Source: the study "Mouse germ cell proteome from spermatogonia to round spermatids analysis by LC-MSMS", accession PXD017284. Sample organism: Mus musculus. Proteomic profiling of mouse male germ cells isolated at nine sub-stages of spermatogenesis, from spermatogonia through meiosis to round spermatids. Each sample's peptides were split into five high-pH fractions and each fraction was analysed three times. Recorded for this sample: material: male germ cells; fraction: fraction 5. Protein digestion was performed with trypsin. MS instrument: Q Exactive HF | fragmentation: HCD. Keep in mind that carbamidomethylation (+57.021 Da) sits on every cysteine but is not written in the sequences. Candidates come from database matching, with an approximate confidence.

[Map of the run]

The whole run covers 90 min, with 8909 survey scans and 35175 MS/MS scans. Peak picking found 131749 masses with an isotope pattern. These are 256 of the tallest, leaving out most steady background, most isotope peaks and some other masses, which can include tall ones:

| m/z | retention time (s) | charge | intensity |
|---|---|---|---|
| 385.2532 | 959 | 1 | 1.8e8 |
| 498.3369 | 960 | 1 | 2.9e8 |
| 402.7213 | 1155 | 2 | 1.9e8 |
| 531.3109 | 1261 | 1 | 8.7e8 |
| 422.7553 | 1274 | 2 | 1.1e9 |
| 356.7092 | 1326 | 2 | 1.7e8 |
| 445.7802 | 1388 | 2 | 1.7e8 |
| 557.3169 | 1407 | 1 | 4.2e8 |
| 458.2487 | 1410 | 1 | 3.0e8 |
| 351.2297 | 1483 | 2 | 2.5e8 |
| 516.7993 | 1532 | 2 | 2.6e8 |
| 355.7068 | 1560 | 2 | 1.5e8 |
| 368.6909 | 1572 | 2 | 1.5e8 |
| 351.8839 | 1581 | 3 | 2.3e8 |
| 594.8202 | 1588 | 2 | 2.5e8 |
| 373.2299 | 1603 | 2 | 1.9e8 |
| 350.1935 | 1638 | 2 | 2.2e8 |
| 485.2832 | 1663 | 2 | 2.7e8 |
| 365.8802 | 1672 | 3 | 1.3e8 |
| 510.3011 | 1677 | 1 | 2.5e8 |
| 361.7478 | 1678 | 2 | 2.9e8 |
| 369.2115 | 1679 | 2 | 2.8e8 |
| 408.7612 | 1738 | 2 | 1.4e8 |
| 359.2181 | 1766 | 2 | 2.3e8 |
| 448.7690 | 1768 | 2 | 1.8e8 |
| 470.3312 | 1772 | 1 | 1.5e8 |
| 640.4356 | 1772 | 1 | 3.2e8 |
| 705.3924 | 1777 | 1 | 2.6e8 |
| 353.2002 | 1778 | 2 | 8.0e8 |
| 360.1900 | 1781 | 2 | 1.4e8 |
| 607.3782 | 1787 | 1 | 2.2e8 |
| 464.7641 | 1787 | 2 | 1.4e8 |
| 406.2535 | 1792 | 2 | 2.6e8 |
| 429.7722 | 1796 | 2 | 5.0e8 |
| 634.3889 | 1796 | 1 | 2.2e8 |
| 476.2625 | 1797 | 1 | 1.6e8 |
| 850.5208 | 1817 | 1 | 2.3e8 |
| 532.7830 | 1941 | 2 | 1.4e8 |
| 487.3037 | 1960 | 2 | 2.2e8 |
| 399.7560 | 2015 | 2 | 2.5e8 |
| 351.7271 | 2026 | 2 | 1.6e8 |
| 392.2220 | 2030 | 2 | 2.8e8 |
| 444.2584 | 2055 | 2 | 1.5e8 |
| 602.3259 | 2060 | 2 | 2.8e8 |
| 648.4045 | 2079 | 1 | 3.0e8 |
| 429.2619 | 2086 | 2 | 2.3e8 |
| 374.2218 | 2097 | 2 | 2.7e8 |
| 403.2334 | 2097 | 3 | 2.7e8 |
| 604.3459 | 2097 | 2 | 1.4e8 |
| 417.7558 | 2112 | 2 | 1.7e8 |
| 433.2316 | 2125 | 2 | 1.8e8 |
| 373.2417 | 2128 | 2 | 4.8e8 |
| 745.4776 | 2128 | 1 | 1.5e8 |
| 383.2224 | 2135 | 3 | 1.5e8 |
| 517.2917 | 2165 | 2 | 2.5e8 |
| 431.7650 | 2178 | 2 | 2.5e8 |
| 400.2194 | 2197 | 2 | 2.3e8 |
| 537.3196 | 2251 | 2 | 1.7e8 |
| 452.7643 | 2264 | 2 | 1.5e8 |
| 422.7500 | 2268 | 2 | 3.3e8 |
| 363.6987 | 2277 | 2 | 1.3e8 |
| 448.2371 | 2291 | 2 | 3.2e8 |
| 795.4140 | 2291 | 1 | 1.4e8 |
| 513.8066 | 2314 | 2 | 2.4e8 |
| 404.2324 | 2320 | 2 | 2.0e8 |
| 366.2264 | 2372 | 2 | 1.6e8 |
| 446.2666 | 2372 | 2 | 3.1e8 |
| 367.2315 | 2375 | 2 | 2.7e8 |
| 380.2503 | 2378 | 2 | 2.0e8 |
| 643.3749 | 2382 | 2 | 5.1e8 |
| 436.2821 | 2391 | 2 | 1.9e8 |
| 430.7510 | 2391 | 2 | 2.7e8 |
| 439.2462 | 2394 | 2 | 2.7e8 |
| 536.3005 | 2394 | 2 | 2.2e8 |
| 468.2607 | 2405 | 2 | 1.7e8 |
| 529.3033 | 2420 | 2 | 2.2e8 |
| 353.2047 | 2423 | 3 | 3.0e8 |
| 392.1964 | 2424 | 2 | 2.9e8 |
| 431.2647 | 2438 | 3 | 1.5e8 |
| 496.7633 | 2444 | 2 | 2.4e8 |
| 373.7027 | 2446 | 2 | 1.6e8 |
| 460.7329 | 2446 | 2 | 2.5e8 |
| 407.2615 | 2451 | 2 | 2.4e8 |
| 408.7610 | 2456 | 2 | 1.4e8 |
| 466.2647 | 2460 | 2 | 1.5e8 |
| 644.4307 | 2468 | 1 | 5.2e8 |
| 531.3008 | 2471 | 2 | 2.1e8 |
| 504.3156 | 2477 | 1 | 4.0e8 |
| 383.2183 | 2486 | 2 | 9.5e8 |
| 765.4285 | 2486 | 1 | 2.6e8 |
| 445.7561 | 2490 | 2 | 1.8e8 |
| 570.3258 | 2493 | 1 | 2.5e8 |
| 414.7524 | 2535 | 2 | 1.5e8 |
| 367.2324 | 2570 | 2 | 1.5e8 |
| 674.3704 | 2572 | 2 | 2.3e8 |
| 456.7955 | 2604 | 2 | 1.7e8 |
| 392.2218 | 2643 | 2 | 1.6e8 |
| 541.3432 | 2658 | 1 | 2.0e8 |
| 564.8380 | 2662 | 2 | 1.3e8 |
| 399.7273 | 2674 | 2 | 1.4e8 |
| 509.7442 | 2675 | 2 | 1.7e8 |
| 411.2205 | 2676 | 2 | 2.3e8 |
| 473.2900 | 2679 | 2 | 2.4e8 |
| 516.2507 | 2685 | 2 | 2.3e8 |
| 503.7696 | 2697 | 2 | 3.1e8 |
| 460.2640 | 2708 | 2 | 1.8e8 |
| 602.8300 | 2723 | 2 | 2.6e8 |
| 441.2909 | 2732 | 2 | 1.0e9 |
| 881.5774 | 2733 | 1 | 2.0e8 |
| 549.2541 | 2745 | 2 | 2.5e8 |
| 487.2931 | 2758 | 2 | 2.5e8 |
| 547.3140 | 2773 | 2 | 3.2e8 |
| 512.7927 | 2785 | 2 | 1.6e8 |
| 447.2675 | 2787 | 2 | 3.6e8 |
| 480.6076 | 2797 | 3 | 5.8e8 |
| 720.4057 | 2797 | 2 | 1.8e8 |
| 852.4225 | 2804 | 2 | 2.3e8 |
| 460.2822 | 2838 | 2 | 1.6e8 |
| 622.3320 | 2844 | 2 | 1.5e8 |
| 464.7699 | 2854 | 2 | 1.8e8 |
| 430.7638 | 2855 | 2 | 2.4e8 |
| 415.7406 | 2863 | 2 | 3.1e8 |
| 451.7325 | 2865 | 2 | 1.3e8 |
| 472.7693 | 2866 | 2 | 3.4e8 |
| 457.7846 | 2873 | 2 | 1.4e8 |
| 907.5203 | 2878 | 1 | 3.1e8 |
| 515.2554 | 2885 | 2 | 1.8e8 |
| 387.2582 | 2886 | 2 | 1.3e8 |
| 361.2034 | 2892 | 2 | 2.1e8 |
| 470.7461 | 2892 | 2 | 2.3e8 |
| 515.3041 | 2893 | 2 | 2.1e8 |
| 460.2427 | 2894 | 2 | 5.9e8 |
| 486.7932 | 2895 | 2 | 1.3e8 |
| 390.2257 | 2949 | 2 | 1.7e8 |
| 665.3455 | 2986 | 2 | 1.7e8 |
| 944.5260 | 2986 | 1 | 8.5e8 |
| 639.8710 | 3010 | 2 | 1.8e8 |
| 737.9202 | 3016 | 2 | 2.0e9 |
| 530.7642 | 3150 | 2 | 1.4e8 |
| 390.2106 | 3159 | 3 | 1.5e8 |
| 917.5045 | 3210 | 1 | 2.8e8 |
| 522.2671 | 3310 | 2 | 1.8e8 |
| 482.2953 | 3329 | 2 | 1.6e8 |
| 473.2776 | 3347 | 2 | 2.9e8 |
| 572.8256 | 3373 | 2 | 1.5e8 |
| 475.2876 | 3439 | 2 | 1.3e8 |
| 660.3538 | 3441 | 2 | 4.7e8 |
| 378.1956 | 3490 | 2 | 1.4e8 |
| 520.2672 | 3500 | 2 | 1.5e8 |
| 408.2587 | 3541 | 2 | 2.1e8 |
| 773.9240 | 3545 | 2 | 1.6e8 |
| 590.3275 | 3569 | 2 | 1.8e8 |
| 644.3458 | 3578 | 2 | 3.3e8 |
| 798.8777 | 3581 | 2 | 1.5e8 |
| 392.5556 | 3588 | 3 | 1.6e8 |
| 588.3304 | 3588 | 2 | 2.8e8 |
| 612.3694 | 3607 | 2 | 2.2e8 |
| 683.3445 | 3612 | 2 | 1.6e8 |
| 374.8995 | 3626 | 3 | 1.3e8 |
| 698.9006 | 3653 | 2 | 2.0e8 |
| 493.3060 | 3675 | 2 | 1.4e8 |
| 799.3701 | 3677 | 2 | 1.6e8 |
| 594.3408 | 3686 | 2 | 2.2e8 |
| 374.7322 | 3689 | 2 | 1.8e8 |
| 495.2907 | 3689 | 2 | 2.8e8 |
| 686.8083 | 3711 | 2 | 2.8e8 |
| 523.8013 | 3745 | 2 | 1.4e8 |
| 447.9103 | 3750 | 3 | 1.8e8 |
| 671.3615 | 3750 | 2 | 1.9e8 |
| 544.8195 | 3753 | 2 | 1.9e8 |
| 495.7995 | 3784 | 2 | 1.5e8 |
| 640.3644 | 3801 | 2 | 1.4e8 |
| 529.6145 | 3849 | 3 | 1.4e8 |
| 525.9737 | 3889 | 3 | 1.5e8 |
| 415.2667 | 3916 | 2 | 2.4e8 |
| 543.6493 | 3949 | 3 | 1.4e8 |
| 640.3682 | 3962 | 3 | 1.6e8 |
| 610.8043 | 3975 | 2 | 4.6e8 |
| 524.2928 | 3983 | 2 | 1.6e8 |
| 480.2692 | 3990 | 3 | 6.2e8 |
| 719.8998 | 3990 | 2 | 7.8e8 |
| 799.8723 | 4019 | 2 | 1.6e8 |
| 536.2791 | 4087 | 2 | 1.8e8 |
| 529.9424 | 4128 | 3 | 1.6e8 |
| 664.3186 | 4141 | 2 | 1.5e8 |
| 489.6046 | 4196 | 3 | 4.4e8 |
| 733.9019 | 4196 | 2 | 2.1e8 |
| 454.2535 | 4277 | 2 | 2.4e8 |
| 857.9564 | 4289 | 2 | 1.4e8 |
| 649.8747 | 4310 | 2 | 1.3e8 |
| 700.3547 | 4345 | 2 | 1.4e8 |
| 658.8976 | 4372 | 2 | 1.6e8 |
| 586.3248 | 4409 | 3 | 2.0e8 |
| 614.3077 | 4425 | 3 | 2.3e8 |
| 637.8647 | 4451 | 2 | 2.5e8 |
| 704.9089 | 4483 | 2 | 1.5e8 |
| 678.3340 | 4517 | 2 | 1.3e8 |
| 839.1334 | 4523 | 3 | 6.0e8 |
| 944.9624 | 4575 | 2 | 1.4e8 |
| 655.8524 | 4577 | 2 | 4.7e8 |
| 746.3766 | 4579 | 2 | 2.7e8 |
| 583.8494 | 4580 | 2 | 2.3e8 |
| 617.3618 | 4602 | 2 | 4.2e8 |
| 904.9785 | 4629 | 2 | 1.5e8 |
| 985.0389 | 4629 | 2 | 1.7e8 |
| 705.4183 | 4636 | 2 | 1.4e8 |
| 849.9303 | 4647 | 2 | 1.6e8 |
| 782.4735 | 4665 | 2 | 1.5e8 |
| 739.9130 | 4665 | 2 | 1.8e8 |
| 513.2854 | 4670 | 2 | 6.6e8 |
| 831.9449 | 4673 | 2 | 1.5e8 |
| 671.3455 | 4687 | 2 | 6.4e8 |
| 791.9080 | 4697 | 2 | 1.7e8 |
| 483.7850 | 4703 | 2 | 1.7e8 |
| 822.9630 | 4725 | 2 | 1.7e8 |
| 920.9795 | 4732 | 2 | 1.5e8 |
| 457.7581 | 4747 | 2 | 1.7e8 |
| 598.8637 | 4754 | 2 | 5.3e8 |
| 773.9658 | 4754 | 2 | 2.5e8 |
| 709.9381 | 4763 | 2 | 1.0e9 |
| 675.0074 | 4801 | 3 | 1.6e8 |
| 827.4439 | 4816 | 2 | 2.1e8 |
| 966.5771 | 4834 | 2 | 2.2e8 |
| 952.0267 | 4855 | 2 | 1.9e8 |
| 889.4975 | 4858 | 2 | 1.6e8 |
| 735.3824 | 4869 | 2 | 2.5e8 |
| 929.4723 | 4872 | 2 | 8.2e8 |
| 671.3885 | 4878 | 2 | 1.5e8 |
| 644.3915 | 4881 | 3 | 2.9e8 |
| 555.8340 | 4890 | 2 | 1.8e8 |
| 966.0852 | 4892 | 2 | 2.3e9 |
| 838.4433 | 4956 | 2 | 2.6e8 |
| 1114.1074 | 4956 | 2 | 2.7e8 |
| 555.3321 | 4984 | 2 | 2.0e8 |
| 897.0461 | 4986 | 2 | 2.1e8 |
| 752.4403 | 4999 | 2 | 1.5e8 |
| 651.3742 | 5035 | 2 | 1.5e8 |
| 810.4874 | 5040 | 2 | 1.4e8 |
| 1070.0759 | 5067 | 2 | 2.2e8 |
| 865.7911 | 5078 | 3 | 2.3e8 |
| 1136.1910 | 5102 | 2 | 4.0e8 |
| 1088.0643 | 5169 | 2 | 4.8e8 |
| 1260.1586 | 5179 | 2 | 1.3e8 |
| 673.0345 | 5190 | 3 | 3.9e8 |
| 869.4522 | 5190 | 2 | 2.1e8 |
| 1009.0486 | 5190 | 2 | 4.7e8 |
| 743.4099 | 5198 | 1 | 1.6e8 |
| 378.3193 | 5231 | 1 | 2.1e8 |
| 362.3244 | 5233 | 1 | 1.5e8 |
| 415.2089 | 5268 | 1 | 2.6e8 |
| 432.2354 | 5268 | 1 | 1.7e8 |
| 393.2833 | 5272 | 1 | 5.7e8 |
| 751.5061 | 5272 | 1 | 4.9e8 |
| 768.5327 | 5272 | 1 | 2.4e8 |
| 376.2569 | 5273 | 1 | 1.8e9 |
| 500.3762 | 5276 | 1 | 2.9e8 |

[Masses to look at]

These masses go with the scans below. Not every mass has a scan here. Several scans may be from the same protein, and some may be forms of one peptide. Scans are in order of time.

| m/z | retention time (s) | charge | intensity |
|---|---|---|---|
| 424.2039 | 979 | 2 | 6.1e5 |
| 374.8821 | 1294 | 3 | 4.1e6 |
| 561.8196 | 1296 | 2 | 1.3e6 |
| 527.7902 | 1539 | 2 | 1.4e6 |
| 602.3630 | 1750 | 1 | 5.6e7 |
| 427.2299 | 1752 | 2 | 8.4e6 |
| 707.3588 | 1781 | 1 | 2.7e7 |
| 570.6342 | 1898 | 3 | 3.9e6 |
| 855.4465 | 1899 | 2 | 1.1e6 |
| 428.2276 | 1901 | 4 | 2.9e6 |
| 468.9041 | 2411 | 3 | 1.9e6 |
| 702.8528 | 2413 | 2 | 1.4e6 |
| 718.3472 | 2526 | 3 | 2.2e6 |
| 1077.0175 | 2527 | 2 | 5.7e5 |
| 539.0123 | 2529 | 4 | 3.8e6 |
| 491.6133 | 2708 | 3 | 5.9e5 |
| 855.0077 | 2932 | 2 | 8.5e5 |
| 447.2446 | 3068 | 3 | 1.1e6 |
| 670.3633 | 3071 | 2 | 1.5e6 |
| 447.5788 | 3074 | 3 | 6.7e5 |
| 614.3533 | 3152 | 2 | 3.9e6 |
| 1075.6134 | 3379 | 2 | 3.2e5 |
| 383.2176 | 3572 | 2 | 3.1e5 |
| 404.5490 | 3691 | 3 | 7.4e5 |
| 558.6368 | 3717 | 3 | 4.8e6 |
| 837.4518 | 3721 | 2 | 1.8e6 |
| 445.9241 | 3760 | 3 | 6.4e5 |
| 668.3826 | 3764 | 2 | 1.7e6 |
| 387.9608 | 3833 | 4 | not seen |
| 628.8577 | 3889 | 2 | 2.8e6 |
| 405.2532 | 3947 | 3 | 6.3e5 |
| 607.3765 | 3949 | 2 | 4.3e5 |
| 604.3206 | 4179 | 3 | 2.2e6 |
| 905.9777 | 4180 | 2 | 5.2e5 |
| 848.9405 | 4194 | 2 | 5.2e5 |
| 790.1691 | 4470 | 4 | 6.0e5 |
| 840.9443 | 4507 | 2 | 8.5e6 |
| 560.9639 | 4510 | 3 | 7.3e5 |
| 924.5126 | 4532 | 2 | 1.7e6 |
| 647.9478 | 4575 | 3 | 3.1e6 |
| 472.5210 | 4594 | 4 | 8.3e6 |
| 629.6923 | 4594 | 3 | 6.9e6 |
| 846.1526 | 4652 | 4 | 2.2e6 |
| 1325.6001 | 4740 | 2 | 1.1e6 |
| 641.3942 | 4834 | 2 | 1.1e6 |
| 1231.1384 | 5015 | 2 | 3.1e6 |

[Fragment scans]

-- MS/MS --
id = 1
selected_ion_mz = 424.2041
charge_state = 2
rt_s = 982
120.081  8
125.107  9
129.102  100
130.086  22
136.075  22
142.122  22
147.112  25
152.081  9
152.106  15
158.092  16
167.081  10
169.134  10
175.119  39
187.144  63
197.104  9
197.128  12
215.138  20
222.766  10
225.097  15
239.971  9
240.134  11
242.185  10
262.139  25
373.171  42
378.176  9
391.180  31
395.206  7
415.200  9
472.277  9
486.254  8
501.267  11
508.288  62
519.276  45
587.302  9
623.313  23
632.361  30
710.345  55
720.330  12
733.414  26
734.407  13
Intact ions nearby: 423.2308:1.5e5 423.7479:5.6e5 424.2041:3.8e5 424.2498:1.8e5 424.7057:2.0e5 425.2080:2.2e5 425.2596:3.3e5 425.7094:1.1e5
Assignment: HSDLGYR - almost certain
Protein: Lysophosphatidylserine lipase ABHD12 (Abhd12, Q99LR1)
Peak annotations: 136.075: Imm-Y, 158.092: y1-NH3, 175.119: y1, 197.104: a2, 225.097: b2, 373.171: int SDLG, 378.176: y3-NH3, 395.206: y3, 415.200: precursor-H2O++, 508.288: y4, 623.313: y5, 710.345: y6

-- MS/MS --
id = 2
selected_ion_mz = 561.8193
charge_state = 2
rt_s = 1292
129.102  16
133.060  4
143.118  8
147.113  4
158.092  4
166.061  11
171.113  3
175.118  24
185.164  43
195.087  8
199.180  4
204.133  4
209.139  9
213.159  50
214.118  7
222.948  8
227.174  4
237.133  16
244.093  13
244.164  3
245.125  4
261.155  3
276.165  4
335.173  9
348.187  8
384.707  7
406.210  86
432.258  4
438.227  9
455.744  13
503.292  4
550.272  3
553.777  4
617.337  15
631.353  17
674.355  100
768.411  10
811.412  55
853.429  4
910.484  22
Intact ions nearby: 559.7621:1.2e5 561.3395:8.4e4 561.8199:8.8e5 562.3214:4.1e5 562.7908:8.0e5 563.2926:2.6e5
Assignment: VLVHGNAGISR - almost certain
Protein: Serine/threonine/tyrosine-interacting protein (Styx, Q60969)
Peak annotations: 143.118: int GI-CO, 158.092: y1-NH3, 171.113: int GI, 175.118: y1, 185.164: a2, 195.087: int HG, 209.139: int VH-CO, 213.159: b2, 237.133: int VH, 245.125: y2-NH3, 406.210: y8++, 432.258: y4, 455.744: y9++, 503.292: y5, 617.337: y6, 674.355: y7, 811.412: y8, 910.484: y9

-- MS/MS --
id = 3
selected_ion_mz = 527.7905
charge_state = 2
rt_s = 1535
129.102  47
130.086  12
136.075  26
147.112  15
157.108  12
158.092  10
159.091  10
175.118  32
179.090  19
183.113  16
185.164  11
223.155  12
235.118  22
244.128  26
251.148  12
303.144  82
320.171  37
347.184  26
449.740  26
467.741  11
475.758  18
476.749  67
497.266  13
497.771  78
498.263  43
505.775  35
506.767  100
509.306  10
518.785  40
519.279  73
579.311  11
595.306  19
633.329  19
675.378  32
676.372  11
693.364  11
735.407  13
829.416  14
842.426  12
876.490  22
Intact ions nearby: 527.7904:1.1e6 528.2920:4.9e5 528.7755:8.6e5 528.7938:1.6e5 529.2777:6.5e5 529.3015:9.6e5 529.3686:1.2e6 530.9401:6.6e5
Assignment: no reliable match

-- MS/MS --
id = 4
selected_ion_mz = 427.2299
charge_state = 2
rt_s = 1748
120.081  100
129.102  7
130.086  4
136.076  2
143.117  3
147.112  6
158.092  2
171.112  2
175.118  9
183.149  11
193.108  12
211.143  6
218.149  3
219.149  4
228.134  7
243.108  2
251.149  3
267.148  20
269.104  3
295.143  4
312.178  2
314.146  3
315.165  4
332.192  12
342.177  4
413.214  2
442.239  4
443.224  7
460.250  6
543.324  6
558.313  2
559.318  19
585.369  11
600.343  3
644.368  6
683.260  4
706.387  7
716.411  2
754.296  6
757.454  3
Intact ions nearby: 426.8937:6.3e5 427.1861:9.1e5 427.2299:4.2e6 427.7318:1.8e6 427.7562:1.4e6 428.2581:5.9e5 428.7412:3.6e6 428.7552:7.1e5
Assignment: FFVQNAK - almost certain
Protein: Tip-associated protein (Nxf2, Q4ZGD8)
Peak annotations: 120.081: Imm-F, 129.102: y1-H2O, 130.086: y1-NH3, 147.112: y1, 218.149: y2, 228.134: int VQ, 243.108: int QN, 267.148: a2, 295.143: b2, 314.146: int QNA, 315.165: y3-NH3, 332.192: y3, 342.177: int VQN, 413.214: int VQNA, 442.239: y4-H2O, 443.224: y4-NH3, 460.250: y4, 559.318: y5, 706.387: y6

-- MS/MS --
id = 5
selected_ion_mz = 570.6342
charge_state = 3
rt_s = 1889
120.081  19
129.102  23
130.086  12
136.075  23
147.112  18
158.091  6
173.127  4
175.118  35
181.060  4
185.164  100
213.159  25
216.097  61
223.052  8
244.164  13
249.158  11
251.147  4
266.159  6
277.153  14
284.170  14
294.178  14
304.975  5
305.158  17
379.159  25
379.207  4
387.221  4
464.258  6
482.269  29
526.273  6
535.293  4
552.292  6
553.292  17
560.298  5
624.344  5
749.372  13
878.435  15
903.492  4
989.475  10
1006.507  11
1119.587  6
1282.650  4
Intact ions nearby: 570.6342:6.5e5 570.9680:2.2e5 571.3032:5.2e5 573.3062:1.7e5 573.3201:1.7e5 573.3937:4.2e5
Assignment: VISQYLQSTHAPTHK - almost certain
Protein: Poly [ADP-ribose] polymerase 2 (Parp2, O88554)
Peak annotations: 129.102: y1-H2O, 130.086: y1-NH3, 136.075: Imm-Y, 147.112: y1, 185.164: a2, 213.159: b2, 216.097: int SQ, 266.159: y2-H2O, 277.153: y5++, 284.170: y2, 379.159: int SQY, 464.258: y4-H2O, 482.269: y4, 535.293: y5-H2O, 560.298: y10++, 749.372: y13++, 878.435: y8, 989.475: y9-NH3, 1006.507: y9, 1119.587: y10, 1282.650: y11

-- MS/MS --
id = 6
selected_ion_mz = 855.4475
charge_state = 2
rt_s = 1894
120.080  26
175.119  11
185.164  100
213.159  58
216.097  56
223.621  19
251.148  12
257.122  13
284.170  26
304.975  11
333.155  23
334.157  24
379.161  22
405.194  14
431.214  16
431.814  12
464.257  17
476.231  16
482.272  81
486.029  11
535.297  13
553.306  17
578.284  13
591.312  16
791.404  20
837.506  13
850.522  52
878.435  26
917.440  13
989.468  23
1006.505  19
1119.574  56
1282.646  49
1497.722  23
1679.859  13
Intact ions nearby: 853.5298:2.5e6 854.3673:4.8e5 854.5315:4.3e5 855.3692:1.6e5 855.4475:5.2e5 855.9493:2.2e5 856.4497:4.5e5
The same neutral mass as scan 5, at another charge and at about the same time. Shared peaks include that scan's b2, y2, y4, y8, y9, y10 and y11.
Assignment: VISQYLQSTHAPTHK - almost certain
Protein: Poly [ADP-ribose] polymerase 2 (Parp2, O88554)
Peak annotations: 185.164: a2, 213.159: b2, 216.097: int SQ, 284.170: y2, 379.161: int SQY, 431.214: y8-NH3++, 464.257: y4-H2O, 482.272: y4, 535.297: y5-H2O, 553.306: y5, 591.312: b5, 791.404: y7, 878.435: y8, 989.468: y9-NH3, 1006.505: y9, 1119.574: y10, 1282.646: y11, 1497.722: y13

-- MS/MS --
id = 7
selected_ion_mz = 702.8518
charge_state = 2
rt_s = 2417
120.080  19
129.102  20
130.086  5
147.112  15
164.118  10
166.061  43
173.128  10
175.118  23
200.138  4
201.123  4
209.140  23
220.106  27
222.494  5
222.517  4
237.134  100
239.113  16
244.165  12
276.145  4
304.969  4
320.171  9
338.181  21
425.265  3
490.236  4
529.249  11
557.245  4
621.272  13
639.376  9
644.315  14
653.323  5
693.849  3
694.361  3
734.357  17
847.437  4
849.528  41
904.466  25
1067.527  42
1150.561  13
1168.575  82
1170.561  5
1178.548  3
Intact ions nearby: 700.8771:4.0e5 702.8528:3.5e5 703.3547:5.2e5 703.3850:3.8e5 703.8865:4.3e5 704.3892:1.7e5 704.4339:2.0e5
Assignment: VHTYGLIMGGSNR - almost certain
Protein: ATP-dependent RNA helicase DDX18 (Ddx18, Q8K363)
Peak annotations: 175.118: y1, 209.140: a2, 237.134: b2, 239.113: int HT, 320.171: b3-H2O, 338.181: b3, 490.236: y5, 621.272: y6, 644.315: y12-H2O++, 653.323: y12++, 693.849: precursor-H2O++, 734.357: y7, 847.437: y8, 904.466: y9, 1067.527: y10, 1150.561: y11-H2O, 1168.575: y11

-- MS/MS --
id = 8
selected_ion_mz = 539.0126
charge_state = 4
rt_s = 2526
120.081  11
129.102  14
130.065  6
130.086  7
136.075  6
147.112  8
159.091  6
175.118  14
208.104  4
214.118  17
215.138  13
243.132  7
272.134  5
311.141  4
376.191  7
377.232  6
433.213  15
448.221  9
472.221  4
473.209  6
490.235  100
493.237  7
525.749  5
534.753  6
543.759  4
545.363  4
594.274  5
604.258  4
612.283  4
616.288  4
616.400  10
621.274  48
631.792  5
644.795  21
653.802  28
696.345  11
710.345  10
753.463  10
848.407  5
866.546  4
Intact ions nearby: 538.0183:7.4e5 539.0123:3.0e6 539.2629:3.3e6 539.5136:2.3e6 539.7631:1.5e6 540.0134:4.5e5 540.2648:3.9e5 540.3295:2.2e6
Against scan 7, this peptide measures about 748.33 Da heavier. The peaks in common include scan 7's y1, y5 and y6.
Assignment: ELMTHHVHTYGLIMGGSNR - almost certain
Protein: ATP-dependent RNA helicase DDX18 (Ddx18, Q8K363)
Peak annotations: 136.075: Imm-Y, 175.118: y1, 208.104: y4-H2O++, 215.138: a2, 243.132: b2, 272.134: y2-NH3, 311.141: y6++, 376.191: y3, 433.213: y4, 472.221: y5-H2O, 473.209: y5-NH3, 490.235: y5, 493.237: b8++, 525.749: y10-NH3++, 534.753: precursor-NH3++++, 543.759: b9++, 594.274: b5-H2O, 604.258: y6-NH3, 612.283: b5, 616.288: b10-H2O++, 621.274: y6, 644.795: b11-H2O++, 653.802: b11++, 710.345: b12++, 848.407: b7

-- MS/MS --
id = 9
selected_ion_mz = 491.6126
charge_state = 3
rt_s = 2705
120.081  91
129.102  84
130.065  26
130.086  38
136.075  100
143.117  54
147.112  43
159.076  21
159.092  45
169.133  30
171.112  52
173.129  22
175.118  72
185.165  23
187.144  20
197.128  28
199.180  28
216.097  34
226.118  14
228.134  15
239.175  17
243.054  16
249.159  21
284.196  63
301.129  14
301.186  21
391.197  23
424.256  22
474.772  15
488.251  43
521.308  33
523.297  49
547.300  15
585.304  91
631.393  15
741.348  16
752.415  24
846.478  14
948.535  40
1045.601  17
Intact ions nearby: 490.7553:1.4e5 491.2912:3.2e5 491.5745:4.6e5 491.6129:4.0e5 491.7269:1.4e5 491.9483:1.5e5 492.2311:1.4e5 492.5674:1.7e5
Assignment: TGGIVPPVAQQLHR - highly likely
Protein: N(6)-L-threonylcarbamoyladenine synthase (Gm28778, A0A087WSK7)
Peak annotations: 159.076: b2, 175.118: y1, 216.097: b3, 474.772: y8++, 523.297: y9++, 752.415: y6, 948.535: y8

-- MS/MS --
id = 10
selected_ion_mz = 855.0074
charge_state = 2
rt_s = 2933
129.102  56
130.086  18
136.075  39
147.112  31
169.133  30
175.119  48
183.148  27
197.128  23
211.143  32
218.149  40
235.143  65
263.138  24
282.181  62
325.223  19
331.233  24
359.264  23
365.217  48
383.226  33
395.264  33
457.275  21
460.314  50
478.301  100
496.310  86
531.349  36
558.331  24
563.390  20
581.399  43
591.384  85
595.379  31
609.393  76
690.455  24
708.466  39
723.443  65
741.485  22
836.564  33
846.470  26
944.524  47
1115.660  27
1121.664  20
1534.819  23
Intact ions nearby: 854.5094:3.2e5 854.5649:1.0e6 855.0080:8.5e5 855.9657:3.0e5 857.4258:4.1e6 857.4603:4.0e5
Assignment: YVPVKGDHVIGIVIAK isolated at M+1 - highly likely
Protein: Exosome complex component RRP40 (Exosc3, Q7TQK4)
Peak annotations: 129.102: y1-H2O, 130.086: y1-NH3, 136.075: Imm-Y, 147.112: y1, 218.149: y2, 235.143: a2, 263.138: b2, 325.223: int PVK, 331.233: y3, 723.443: y14++, 1121.664: y11

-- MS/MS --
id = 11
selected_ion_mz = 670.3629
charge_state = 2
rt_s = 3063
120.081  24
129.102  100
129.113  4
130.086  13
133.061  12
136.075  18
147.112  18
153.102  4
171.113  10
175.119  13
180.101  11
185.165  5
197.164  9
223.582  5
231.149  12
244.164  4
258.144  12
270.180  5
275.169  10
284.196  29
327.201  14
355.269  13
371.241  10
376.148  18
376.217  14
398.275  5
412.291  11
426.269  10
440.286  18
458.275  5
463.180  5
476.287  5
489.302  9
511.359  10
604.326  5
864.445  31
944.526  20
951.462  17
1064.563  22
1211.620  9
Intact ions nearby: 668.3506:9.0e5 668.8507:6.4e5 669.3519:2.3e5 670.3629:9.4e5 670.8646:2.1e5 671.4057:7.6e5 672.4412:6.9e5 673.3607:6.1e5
Assignment: KFLSPYDLTQK - almost certain
Protein: Large ribosomal subunit protein uL16m (Mrpl16, Q99N93)
Peak annotations: 120.081: Imm-F, 129.102: y1-H2O, 130.086: y1-NH3, 136.075: Imm-Y, 147.112: y1, 258.144: y2-NH3, 275.169: y2, 371.241: b3-H2O, 376.148: int PYD, 376.217: y3, 458.275: b4-H2O, 463.180: int SPYD, 476.287: b4, 489.302: y4, 604.326: y5, 864.445: y7, 951.462: y8, 1064.563: y9, 1211.620: y10

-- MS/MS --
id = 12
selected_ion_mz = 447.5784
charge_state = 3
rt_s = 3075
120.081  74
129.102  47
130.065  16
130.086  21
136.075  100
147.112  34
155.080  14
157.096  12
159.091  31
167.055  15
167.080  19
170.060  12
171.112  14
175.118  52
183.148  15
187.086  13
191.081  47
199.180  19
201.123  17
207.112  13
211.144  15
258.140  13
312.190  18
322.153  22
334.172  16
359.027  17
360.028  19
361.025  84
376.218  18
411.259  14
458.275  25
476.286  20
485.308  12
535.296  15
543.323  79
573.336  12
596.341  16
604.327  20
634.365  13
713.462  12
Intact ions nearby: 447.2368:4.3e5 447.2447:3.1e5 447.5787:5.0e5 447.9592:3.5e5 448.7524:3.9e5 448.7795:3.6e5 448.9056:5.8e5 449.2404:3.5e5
Assignment: KFLSPYDLTQK isolated at M+1 - almost certain
Protein: Large ribosomal subunit protein uL16m (Mrpl16, Q99N93)
Peak annotations: 120.081: Imm-F, 129.102: y1-H2O, 130.086: y1-NH3, 136.075: Imm-Y, 147.112: y1, 376.218: y3, 458.275: b4-H2O, 476.286: b4, 573.336: b5, 604.327: y5

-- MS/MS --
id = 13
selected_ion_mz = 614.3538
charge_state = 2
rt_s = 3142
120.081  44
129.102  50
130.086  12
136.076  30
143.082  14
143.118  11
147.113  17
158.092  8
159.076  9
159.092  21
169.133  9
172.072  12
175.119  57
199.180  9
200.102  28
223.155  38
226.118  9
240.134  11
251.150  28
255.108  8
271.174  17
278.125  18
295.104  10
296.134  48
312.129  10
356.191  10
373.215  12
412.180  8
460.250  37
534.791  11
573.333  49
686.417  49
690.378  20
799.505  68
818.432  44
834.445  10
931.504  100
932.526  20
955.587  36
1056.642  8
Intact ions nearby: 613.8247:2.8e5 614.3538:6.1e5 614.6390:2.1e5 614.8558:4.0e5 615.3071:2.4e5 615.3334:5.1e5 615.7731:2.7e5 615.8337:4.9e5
Assignment: NGTGVLILSPTR - almost certain
Protein: ATP-dependent RNA helicase DDX18 (Ddx18, Q8K363)
Peak annotations: 158.092: y1-NH3, 172.072: b2, 175.119: y1, 255.108: b3-H2O, 312.129: b4-H2O, 356.191: y3-NH3, 373.215: y3, 412.180: b5-NH3, 460.250: y4, 573.333: y5, 686.417: y6, 799.505: y7, 955.587: y9, 1056.642: y10

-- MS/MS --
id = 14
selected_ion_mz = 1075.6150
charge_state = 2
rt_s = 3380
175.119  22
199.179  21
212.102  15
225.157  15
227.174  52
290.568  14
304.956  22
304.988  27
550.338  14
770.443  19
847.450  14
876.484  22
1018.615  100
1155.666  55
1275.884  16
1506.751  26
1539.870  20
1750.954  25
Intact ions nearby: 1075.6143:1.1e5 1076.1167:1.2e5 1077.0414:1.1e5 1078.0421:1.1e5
Assignment: LIATPNPTSVHPALGAHLIAR isolated at M+1 - highly likely
Protein: RNA-binding protein with multiple splicing 2 (Rbpms2, Q8VC52)
Peak annotations: 175.119: y1, 199.179: a2, 212.102: int PN, 227.174: b2, 770.443: y15++, 1018.615: y10, 1155.666: y11, 1539.870: y15, 1750.954: y17

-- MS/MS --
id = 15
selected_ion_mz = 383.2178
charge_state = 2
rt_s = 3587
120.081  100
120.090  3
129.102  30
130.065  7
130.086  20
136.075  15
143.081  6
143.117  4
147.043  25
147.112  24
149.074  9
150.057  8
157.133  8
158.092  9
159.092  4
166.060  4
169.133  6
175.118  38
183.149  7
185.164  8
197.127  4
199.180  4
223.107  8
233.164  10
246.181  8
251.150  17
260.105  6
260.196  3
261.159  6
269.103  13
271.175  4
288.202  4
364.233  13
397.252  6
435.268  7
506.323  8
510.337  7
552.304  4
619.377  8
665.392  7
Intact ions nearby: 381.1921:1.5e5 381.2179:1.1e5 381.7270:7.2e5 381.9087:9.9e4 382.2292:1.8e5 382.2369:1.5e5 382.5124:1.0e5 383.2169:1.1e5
Assignment: unknown

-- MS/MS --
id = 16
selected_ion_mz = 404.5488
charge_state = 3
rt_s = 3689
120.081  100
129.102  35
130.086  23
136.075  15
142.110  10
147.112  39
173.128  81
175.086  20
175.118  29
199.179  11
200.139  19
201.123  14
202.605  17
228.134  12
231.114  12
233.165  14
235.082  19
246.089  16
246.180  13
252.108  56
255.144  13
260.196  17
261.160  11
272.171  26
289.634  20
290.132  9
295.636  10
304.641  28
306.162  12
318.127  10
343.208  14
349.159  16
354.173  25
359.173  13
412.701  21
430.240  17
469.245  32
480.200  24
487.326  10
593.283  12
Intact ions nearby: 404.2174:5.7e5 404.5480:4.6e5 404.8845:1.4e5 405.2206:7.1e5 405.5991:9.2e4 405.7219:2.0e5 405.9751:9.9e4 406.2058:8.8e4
Assignment: NHPMLMNLLK isolated at M+1 - highly likely
Protein: Mediator of RNA polymerase II transcription subunit 1 (Med1, Q925J9)
Peak annotations: 129.102: y1-H2O, 130.086: y1-NH3, 147.112: y1, 175.086: b3++, 235.082: b2-NH3, 252.108: b2, 260.196: y2, 349.159: b3, 359.173: int LMN, 480.200: b4, 487.326: y4, 593.283: b5

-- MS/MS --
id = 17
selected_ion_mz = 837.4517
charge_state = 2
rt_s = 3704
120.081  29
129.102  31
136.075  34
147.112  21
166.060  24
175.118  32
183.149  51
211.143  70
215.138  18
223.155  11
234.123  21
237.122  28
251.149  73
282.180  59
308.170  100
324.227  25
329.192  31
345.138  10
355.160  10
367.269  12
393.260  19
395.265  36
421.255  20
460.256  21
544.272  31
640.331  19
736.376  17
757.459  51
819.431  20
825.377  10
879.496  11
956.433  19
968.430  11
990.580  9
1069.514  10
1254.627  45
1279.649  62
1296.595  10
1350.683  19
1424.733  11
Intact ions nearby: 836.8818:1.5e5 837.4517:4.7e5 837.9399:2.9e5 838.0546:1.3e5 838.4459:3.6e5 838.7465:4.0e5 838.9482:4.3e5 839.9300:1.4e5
Assignment: LPIAPLIMGSHPADNK - almost certain
Protein: Mediator of RNA polymerase II transcription subunit 1 (Med1, Q925J9)
Peak annotations: 129.102: y1-H2O, 147.112: y1, 183.149: a2, 211.143: b2, 282.180: int PIA, 324.227: b3, 367.269: a4, 395.265: b4, 544.272: y5, 640.331: y12++, 825.377: y8, 956.433: y9, 1069.514: y10, 1279.649: y12, 1350.683: y13

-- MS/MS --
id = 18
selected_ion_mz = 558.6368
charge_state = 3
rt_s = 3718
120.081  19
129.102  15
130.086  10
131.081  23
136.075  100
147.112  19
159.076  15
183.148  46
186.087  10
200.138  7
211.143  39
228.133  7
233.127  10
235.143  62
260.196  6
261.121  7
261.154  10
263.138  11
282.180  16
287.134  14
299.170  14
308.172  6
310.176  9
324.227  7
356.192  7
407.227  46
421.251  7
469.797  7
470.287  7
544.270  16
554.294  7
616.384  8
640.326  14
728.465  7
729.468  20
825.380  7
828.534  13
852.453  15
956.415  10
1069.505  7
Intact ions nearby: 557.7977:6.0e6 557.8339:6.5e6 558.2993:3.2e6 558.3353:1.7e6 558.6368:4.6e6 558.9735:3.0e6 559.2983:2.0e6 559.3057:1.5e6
Same neutral mass as scan 17, in a different charge state and at about the same time. Shared peaks include scan 17's b2, b3, y1, y5, y8, y9, y10 and y12++.
Assignment: LPIAPLIMGSHPADNK - almost certain
Protein: Mediator of RNA polymerase II transcription subunit 1 (Med1, Q925J9)
Peak annotations: 129.102: y1-H2O, 130.086: y1-NH3, 131.081: y2++, 147.112: y1, 183.148: a2, 211.143: b2, 261.154: y2, 282.180: int PIA, 324.227: b3, 544.270: y5, 640.326: y12++, 825.380: y8, 956.415: y9, 1069.505: y10

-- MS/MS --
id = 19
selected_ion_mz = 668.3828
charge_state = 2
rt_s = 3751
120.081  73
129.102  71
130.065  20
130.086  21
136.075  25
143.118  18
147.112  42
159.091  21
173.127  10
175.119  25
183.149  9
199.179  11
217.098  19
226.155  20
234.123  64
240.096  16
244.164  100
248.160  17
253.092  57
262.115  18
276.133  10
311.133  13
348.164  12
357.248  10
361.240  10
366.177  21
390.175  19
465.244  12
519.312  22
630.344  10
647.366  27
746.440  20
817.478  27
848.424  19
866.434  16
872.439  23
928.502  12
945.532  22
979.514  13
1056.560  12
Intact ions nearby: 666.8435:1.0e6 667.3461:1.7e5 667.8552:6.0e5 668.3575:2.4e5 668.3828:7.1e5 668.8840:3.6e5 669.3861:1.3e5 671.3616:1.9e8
Assignment: HDIVNSLSLLPK - almost certain
Protein: Tip-associated protein (Nxf2, Q4ZGD8)
Peak annotations: 129.102: y1-H2O, 130.086: y1-NH3, 147.112: y1, 226.155: y2-H2O, 244.164: y2, 253.092: b2, 348.164: b3-H2O, 357.248: y3, 366.177: b3, 465.244: b4, 848.424: b8-H2O, 866.434: b8, 979.514: b9
Probably co-isolated: NFQQAVQSALTK, charge 2, m/z 667.85; its peaks: 248.160: y2, 361.240: y3, 390.175: b3, 519.312: y5, 647.366: y6, 746.440: y7, 817.478: y8, 945.532: y9

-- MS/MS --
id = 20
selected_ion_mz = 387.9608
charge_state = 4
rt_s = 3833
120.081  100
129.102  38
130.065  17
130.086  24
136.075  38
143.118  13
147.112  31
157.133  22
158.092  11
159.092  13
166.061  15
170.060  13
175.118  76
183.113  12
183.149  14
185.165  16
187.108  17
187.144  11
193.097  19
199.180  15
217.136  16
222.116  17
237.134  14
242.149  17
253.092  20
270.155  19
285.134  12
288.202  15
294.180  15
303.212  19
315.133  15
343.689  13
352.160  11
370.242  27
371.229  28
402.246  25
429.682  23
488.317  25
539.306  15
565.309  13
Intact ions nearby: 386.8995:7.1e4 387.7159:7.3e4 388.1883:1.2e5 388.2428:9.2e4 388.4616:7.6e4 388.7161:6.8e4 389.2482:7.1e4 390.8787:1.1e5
Assignment: ALVHDVLDFHLNR - more likely than not
Protein: Sec1 family domain-containing protein 1 (Scfd1, Q8BRF7), if the peptide is right
Peak annotations: 120.081: Imm-F, 157.133: a2, 158.092: y1-NH3, 175.118: y1, 270.155: y4++, 343.689: y5++, 352.160: int VHD, 402.246: y3, 539.306: y4

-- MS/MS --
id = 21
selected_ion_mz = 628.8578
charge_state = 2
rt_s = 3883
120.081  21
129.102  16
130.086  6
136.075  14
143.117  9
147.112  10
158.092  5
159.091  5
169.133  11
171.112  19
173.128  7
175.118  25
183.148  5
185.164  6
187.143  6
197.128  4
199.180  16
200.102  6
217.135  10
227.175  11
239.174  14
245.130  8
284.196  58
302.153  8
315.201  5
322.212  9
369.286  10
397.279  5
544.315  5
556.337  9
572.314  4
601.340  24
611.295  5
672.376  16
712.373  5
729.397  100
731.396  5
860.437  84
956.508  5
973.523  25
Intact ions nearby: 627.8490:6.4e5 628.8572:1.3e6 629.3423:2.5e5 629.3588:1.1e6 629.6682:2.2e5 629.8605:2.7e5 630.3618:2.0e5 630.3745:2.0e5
Assignment: LGLLMGAGAQGLR - almost certain
Protein: Anaphase-promoting complex subunit 2 (Anapc2, Q8BZQ7)
Peak annotations: 143.117: a2, 158.092: y1-NH3, 171.112: b2, 175.118: y1, 199.180: int LL-CO, 200.102: int AQ, 217.135: int LM-CO, 227.175: int LL, 245.130: int LM, 284.196: b3, 302.153: int LMG, 369.286: a4, 397.279: b4, 544.315: y5, 572.314: y12++, 601.340: y6, 672.376: y7, 712.373: y8-NH3, 729.397: y8, 860.437: y9, 973.523: y10

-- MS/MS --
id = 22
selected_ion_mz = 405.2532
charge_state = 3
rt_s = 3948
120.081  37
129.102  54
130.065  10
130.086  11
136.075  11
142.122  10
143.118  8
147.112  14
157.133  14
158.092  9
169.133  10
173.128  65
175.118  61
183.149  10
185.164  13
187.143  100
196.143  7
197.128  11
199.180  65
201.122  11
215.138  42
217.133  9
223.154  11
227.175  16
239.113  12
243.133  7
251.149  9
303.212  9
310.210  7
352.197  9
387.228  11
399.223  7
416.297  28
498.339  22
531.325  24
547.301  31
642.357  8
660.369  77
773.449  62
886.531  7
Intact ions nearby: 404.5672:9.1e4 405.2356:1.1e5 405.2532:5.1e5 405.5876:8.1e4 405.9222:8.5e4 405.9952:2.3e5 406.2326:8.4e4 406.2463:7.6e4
Assignment: LLTLIEDLKR - almost certain
Protein: SCAN domain-containing protein 1 (Gm35953, A0ABA7IXG3)
Peak annotations: 158.092: y1-NH3, 175.118: y1, 187.143: int LT-CO, 197.128: int LT-H2O, 199.180: a2, 215.138: int LT, 227.175: b2, 243.133: int IE, 303.212: y2, 310.210: b3-H2O, 387.228: y6++, 416.297: y3, 531.325: y4, 642.357: y5-H2O, 660.369: y5, 773.449: y6, 886.531: y7

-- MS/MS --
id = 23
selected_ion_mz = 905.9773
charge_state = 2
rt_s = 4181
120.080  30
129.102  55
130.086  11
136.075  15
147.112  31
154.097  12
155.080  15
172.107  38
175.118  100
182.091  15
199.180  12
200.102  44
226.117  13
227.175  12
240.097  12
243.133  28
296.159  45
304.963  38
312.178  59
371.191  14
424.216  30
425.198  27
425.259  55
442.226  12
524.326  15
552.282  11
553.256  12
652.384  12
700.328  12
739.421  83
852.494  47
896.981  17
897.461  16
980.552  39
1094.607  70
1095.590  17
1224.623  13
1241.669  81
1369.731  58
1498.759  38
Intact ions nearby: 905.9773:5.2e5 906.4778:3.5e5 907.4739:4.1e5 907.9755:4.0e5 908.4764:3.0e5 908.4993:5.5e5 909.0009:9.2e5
Assignment: QALEQFNQLSQVLHR - almost certain
Protein: Anaphase-promoting complex subunit 2 (Anapc2, Q8BZQ7)
Peak annotations: 120.080: Imm-F, 172.107: a2, 175.118: y1, 182.091: b2-H2O, 200.102: b2, 243.133: int LE, 296.159: b3-NH3, 312.178: y2, 371.191: int LEQ, 424.216: b4-H2O, 425.198: b4-NH3, 425.259: y3, 442.226: b4, 524.326: y4, 552.282: b5-H2O, 553.256: b5-NH3, 652.384: y5, 700.328: b6-NH3, 739.421: y6, 852.494: y7, 896.981: precursor-H2O++, 897.461: precursor-NH3++, 980.552: y8, 1094.607: y9, 1224.623: y10-NH3, 1241.669: y10, 1369.731: y11, 1498.759: y12

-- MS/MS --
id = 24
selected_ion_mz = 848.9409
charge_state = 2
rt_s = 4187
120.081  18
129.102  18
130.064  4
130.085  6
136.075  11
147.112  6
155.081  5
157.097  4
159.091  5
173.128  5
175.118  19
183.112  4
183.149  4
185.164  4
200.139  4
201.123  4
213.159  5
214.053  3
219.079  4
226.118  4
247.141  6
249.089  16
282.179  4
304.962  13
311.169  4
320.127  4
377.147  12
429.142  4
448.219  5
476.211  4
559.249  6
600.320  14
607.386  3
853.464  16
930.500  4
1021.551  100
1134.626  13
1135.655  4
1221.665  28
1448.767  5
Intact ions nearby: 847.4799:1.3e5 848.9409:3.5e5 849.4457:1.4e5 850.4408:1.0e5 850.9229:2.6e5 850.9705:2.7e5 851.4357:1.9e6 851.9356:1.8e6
Assignment: TM[Oxidation]AGVSLPAPGVPAWAR - almost certain
Protein: Male-enhanced antigen 1 (Mea1, Q64327)
Peak annotations: 129.102: int GV-CO, 155.081: int PG, 157.097: int GV, 159.091: Imm-W, 173.128: int SL-CO, 175.118: y1, 183.112: int SL-H2O, 201.123: int SL, 219.079: int M[Oxidation]A, 226.118: int APG, 249.089: b2, 282.179: int LPA, 320.127: b3, 377.147: b4, 448.219: a5, 476.211: b5, 600.320: y5, 853.464: y8, 1021.551: y10, 1134.626: y11, 1221.665: y12

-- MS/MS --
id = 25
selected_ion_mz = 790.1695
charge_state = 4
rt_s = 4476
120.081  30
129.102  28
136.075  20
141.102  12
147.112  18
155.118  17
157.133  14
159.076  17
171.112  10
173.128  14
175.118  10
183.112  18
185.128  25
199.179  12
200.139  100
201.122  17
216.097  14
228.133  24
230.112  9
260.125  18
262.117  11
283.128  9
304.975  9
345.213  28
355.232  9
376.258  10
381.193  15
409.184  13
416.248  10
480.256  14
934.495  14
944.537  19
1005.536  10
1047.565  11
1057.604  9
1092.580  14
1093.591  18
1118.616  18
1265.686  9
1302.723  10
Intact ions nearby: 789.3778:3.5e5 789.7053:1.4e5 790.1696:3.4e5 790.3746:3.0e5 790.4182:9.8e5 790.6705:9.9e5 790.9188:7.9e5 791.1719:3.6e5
Assignment: NITNNADIQQINRPSNVAHILQSLSAPTK - highly likely
Protein: PAX-interacting protein 1 (Paxip1, Q6NZQ4)
Peak annotations: 129.102: y1-H2O, 147.112: y1, 200.139: a2, 228.133: b2, 345.213: y3, 355.232: int ILQ, 416.248: y4, 944.537: y9, 1265.686: y23++

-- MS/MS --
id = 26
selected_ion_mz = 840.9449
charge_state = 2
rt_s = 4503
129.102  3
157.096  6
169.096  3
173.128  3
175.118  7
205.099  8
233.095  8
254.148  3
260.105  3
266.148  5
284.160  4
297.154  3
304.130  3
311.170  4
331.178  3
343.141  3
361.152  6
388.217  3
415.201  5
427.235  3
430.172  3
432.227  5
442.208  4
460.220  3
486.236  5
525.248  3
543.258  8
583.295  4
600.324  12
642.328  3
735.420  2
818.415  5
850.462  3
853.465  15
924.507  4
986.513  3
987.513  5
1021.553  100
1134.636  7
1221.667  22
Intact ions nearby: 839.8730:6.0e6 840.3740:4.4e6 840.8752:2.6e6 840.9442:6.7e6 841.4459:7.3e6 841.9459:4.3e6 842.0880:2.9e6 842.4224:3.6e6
Against scan 24, this peptide measures about 15.99 Da lighter. The peaks in common include that scan's y1, y5, y8, y10, y11 and y12. Shifted by that mass: scan 24's b2 to 233.095, b3 to 304.130, b4 to 361.152, b5 to 460.220.
Assignment: TMAGVSLPAPGVPAWAR - almost certain
Protein: Male-enhanced antigen 1 (Mea1, Q64327)
Peak annotations: 129.102: int GV-CO, 157.096: int GV, 169.096: int PA, 175.118: y1, 205.099: a2, 233.095: b2, 254.148: int PGV, 260.105: int MAG, 266.148: int PAP, 304.130: b3, 343.141: b4-H2O, 361.152: b4, 427.235: y8++, 432.227: a5, 442.208: b5-H2O, 460.220: b5, 583.295: y5-NH3, 600.324: y5, 642.328: b7-H2O, 853.465: y8, 924.507: y9, 1021.553: y10, 1134.636: y11, 1221.667: y12

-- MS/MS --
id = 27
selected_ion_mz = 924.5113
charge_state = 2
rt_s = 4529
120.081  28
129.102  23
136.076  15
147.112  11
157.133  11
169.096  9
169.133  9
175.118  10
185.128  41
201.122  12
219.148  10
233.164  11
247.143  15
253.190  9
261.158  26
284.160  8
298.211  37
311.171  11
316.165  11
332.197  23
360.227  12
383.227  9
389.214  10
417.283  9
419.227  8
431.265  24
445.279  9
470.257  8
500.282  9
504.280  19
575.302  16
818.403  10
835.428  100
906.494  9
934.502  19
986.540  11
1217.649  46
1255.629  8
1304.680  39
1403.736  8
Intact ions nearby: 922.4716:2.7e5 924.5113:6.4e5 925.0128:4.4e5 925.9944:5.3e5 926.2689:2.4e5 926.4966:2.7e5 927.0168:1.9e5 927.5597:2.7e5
Assignment: IAIFVSPSVVPYSVQNK - almost certain
Protein: Tip-associated protein (Nxf2, Q4ZGD8)
Peak annotations: 120.081: Imm-F, 129.102: y1-H2O, 136.076: Imm-Y, 147.112: y1, 157.133: a2, 185.128: b2, 219.148: int FV-CO, 247.143: int FV, 261.158: y2, 284.160: int VSP, 298.211: b3, 332.197: int AIF, 360.227: int IFV, 383.227: int PSVV, 389.214: y3, 417.283: a4, 431.265: int AIFV, 445.279: b4, 818.403: y7-NH3, 835.428: y7, 934.502: y8, 1217.649: y11, 1304.680: y12, 1403.736: y13

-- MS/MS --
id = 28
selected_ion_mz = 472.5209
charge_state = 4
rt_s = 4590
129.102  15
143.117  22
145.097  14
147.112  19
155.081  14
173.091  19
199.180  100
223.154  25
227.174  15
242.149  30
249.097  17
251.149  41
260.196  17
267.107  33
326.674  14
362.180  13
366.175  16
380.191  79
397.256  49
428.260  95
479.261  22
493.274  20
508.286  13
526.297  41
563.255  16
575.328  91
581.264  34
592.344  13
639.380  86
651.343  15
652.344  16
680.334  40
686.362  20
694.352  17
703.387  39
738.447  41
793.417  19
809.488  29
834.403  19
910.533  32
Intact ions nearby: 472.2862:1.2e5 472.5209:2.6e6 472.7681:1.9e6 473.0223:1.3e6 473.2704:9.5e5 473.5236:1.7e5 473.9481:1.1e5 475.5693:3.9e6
Assignment: LIDLHTNVATAVLEHIK - almost certain
Protein: Sec1 family domain-containing protein 1 (Scfd1, Q8BRF7)
Peak annotations: 129.102: y1-H2O, 145.097: int AT-CO, 147.112: y1, 155.081: int AT-H2O, 173.091: int AT, 199.180: a2, 223.154: int LH-CO, 227.174: b2, 249.097: int EH-H2O, 251.149: int LH, 260.196: y2, 267.107: int EH, 362.180: int LEH-H2O, 366.175: int DLH, 380.191: int LEH, 397.256: y3, 479.261: int IDLH, 493.274: int LEHI, 508.286: y4-H2O, 526.297: y4, 592.344: b5, 639.380: y5, 738.447: y6, 809.488: y7, 910.533: y8

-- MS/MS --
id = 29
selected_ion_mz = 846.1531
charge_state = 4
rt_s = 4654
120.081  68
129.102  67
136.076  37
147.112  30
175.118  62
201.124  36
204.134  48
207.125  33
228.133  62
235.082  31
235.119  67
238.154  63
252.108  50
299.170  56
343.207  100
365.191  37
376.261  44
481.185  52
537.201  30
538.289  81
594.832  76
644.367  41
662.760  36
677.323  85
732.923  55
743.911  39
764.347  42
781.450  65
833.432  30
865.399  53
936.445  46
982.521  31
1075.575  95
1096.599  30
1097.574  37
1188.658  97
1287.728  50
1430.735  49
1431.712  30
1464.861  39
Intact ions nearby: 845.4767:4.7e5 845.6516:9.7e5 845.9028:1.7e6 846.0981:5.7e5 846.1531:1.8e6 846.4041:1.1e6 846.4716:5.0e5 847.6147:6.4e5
Assignment: HIHSCFSDVTCFLLPHPGLQVATSPNFDGK - about even
Protein: Atlastin-3 (Atl3, Q91YH5), if the peptide is right
Peak annotations: 120.081: Imm-F, 129.102: y1-H2O, 147.112: y1, 204.134: y2, 299.170: int GLQ, 677.323: y6, 764.347: y7, 865.399: y8, 936.445: y9, 1430.735: y14

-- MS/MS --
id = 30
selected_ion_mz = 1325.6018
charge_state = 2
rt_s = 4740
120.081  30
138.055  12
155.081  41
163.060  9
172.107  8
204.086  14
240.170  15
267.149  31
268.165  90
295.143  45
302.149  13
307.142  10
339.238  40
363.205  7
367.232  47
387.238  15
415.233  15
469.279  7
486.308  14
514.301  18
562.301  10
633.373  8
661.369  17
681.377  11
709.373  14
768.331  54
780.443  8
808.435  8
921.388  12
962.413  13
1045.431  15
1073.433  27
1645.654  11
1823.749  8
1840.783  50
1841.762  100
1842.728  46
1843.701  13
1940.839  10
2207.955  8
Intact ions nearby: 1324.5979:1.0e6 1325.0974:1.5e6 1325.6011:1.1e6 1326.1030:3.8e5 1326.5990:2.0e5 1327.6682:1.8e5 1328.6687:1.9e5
Assignment: not identified

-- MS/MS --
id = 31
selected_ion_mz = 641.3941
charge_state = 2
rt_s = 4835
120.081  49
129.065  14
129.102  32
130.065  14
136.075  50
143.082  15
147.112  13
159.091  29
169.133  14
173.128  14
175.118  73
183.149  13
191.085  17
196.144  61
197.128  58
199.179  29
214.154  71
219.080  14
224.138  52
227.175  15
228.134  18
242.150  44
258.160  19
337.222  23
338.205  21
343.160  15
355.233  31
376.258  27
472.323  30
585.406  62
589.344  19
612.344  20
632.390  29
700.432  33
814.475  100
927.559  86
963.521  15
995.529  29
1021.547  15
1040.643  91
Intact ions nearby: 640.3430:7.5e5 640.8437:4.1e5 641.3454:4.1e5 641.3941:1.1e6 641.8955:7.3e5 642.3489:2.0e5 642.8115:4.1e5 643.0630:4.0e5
Assignment: QLLLNDIALLR - almost certain
Protein: Centriole and centriolar satellite protein OFD1 (Ofd1, Q80Z25)
Peak annotations: 175.118: y1, 199.179: int LL-CO, 214.154: a2, 224.138: b2-H2O, 227.175: int LL, 228.134: int LN, 242.150: b2, 337.222: b3-H2O, 338.205: b3-NH3, 343.160: int LND, 355.233: b3, 472.323: y4, 585.406: y5, 632.390: precursor-H2O++, 700.432: y6, 814.475: y7, 927.559: y8, 1040.643: y9

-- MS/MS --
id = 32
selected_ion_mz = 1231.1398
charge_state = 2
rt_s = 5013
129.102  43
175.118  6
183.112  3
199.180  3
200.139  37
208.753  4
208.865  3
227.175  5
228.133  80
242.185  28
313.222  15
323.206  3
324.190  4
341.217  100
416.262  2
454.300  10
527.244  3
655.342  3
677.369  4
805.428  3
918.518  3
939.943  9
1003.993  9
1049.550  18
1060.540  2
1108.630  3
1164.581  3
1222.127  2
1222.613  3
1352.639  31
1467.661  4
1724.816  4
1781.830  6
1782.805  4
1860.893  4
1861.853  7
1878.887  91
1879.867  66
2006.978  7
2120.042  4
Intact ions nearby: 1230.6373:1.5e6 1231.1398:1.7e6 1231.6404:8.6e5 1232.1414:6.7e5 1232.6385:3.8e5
Assignment: NLILKPGGSLDGMDMLQNFLQR isolated at M+1 - almost certain
Protein: Neurolysin, mitochondrial (Nln, Q91YP2)
Peak annotations: 175.118: y1, 199.180: int LI-CO, 200.139: a2, 227.175: int LI, 228.133: b2, 242.185: int LK, 313.222: a3, 323.206: b3-H2O, 324.190: b3-NH3, 341.217: b3, 416.262: y3, 454.300: b4, 527.244: int PGGSLD, 677.369: y5, 805.428: y6, 918.518: y7, 939.943: y17++, 1003.993: y18++, 1049.550: y8, 1060.540: y19++, 1108.630: b11, 1164.581: y9, 1222.127: precursor-NH3++, 1352.639: y11, 1467.661: y12, 1724.816: y15, 1781.830: y16, 1861.853: y17-NH3, 1878.887: y17, 2006.978: y18, 2120.042: y19

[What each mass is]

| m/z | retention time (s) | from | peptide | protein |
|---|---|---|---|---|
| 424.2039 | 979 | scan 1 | HSDLGYR | Abhd12 |
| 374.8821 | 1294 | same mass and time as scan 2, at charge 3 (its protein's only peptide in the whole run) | VLVHGNAGISR | Styx (rests on one peptide) |
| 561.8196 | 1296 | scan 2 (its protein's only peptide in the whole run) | VLVHGNAGISR | Styx (rests on one peptide) |
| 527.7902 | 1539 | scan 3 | unknown | - |
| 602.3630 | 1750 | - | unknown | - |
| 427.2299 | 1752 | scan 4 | FFVQNAK | Nxf2 |
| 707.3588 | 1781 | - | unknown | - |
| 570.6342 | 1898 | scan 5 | VISQYLQSTHAPTHK | Parp2 |
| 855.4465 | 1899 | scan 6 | VISQYLQSTHAPTHK | Parp2 |
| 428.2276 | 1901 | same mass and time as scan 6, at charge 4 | VISQYLQSTHAPTHK | Parp2 |
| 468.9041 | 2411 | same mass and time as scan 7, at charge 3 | VHTYGLIMGGSNR | Ddx18 |
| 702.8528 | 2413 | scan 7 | VHTYGLIMGGSNR | Ddx18 |
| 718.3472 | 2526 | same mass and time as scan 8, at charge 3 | ELMTHHVHTYGLIMGGSNR | Ddx18 |
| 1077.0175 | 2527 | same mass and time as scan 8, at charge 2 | ELMTHHVHTYGLIMGGSNR | Ddx18 |
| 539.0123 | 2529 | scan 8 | ELMTHHVHTYGLIMGGSNR | Ddx18 |
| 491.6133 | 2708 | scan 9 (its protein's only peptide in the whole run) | TGGIVPPVAQQLHR | N(6)-L-threonylcarbamoyladenine synthase (A0A087WSK7) (rests on one peptide) |
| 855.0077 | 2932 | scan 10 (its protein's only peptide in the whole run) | YVPVKGDHVIGIVIAK isolated at M+1 | Exosc3 (rests on one peptide) |
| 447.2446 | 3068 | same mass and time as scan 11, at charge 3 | KFLSPYDLTQK | Mrpl16 |
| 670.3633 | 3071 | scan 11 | KFLSPYDLTQK | Mrpl16 |
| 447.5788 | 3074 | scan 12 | KFLSPYDLTQK isolated at M+1 | Mrpl16 |
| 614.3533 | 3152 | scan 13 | NGTGVLILSPTR | Ddx18 |
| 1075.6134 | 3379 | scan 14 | LIATPNPTSVHPALGAHLIAR isolated at M+1 | Rbpms2 |
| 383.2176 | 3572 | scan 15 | unknown | - |
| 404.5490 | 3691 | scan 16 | NHPMLMNLLK isolated at M+1 | Med1 |
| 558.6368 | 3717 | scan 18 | LPIAPLIMGSHPADNK | Med1 |
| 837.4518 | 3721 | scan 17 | LPIAPLIMGSHPADNK | Med1 |
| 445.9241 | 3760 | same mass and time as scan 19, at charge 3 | HDIVNSLSLLPK | Nxf2 |
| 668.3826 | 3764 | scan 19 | HDIVNSLSLLPK | Nxf2 |
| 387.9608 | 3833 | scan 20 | ALVHDVLDFHLNR (uncertain) | Scfd1, if the peptide is right |
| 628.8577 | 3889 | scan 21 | LGLLMGAGAQGLR | Anapc2 |
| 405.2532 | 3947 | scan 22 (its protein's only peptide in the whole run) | LLTLIEDLKR | SCAN domain-containing protein 1 (A0ABA7IXG3) (rests on one peptide) |
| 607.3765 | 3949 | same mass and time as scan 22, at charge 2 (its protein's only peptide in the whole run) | LLTLIEDLKR | SCAN domain-containing protein 1 (A0ABA7IXG3) (rests on one peptide) |
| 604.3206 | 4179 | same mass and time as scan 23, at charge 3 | QALEQFNQLSQVLHR | Anapc2 |
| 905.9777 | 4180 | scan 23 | QALEQFNQLSQVLHR | Anapc2 |
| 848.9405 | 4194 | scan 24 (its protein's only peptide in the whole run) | TM[Oxidation]AGVSLPAPGVPAWAR | Mea1 (rests on one peptide) |
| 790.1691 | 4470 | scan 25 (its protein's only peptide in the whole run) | NITNNADIQQINRPSNVAHILQSLSAPTK | Paxip1 (rests on one peptide) |
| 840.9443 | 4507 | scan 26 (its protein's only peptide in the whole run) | TMAGVSLPAPGVPAWAR | Mea1 (rests on one peptide) |
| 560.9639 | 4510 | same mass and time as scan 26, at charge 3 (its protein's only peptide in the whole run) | TMAGVSLPAPGVPAWAR | Mea1 (rests on one peptide) |
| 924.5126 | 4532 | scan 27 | IAIFVSPSVVPYSVQNK | Nxf2 |
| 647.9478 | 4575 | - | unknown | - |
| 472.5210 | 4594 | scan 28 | LIDLHTNVATAVLEHIK | Scfd1 |
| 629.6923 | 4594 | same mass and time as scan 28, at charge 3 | LIDLHTNVATAVLEHIK | Scfd1 |
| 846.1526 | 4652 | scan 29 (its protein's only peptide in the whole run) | HIHSCFSDVTCFLLPHPGLQVATSPNFDGK (uncertain) | Atl3, if the peptide is right (rests on one peptide) |
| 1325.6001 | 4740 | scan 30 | unknown | - |
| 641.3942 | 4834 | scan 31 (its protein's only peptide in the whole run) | QLLLNDIALLR | Ofd1 (rests on one peptide) |
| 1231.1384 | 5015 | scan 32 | NLILKPGGSLDGMDMLQNFLQR isolated at M+1 | Nln |

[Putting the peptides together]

- Scans 4, 19 and 27: 3 peptides of Tip-associated protein (Nxf2, Q4ZGD8). These scans cover residues 167-173, 193-209 and 528-539 of its 691 residues.
- Scans 7, 8 and 13: 3 peptides of ATP-dependent RNA helicase DDX18 (Ddx18, Q8K363). These scans cover residues 240-251 and 263-281 of its 660 residues.
- Scans 16, 17 and 18: 2 peptides of Mediator of RNA polymerase II transcription subunit 1 (Med1, Q925J9). These scans cover residues 268-283 and 641-650 of its 1575 residues.
- Scans 21 and 23: 2 peptides of Anaphase-promoting complex subunit 2 (Anapc2, Q8BZQ7). These scans cover residues 153-165 and 250-264 of its 837 residues.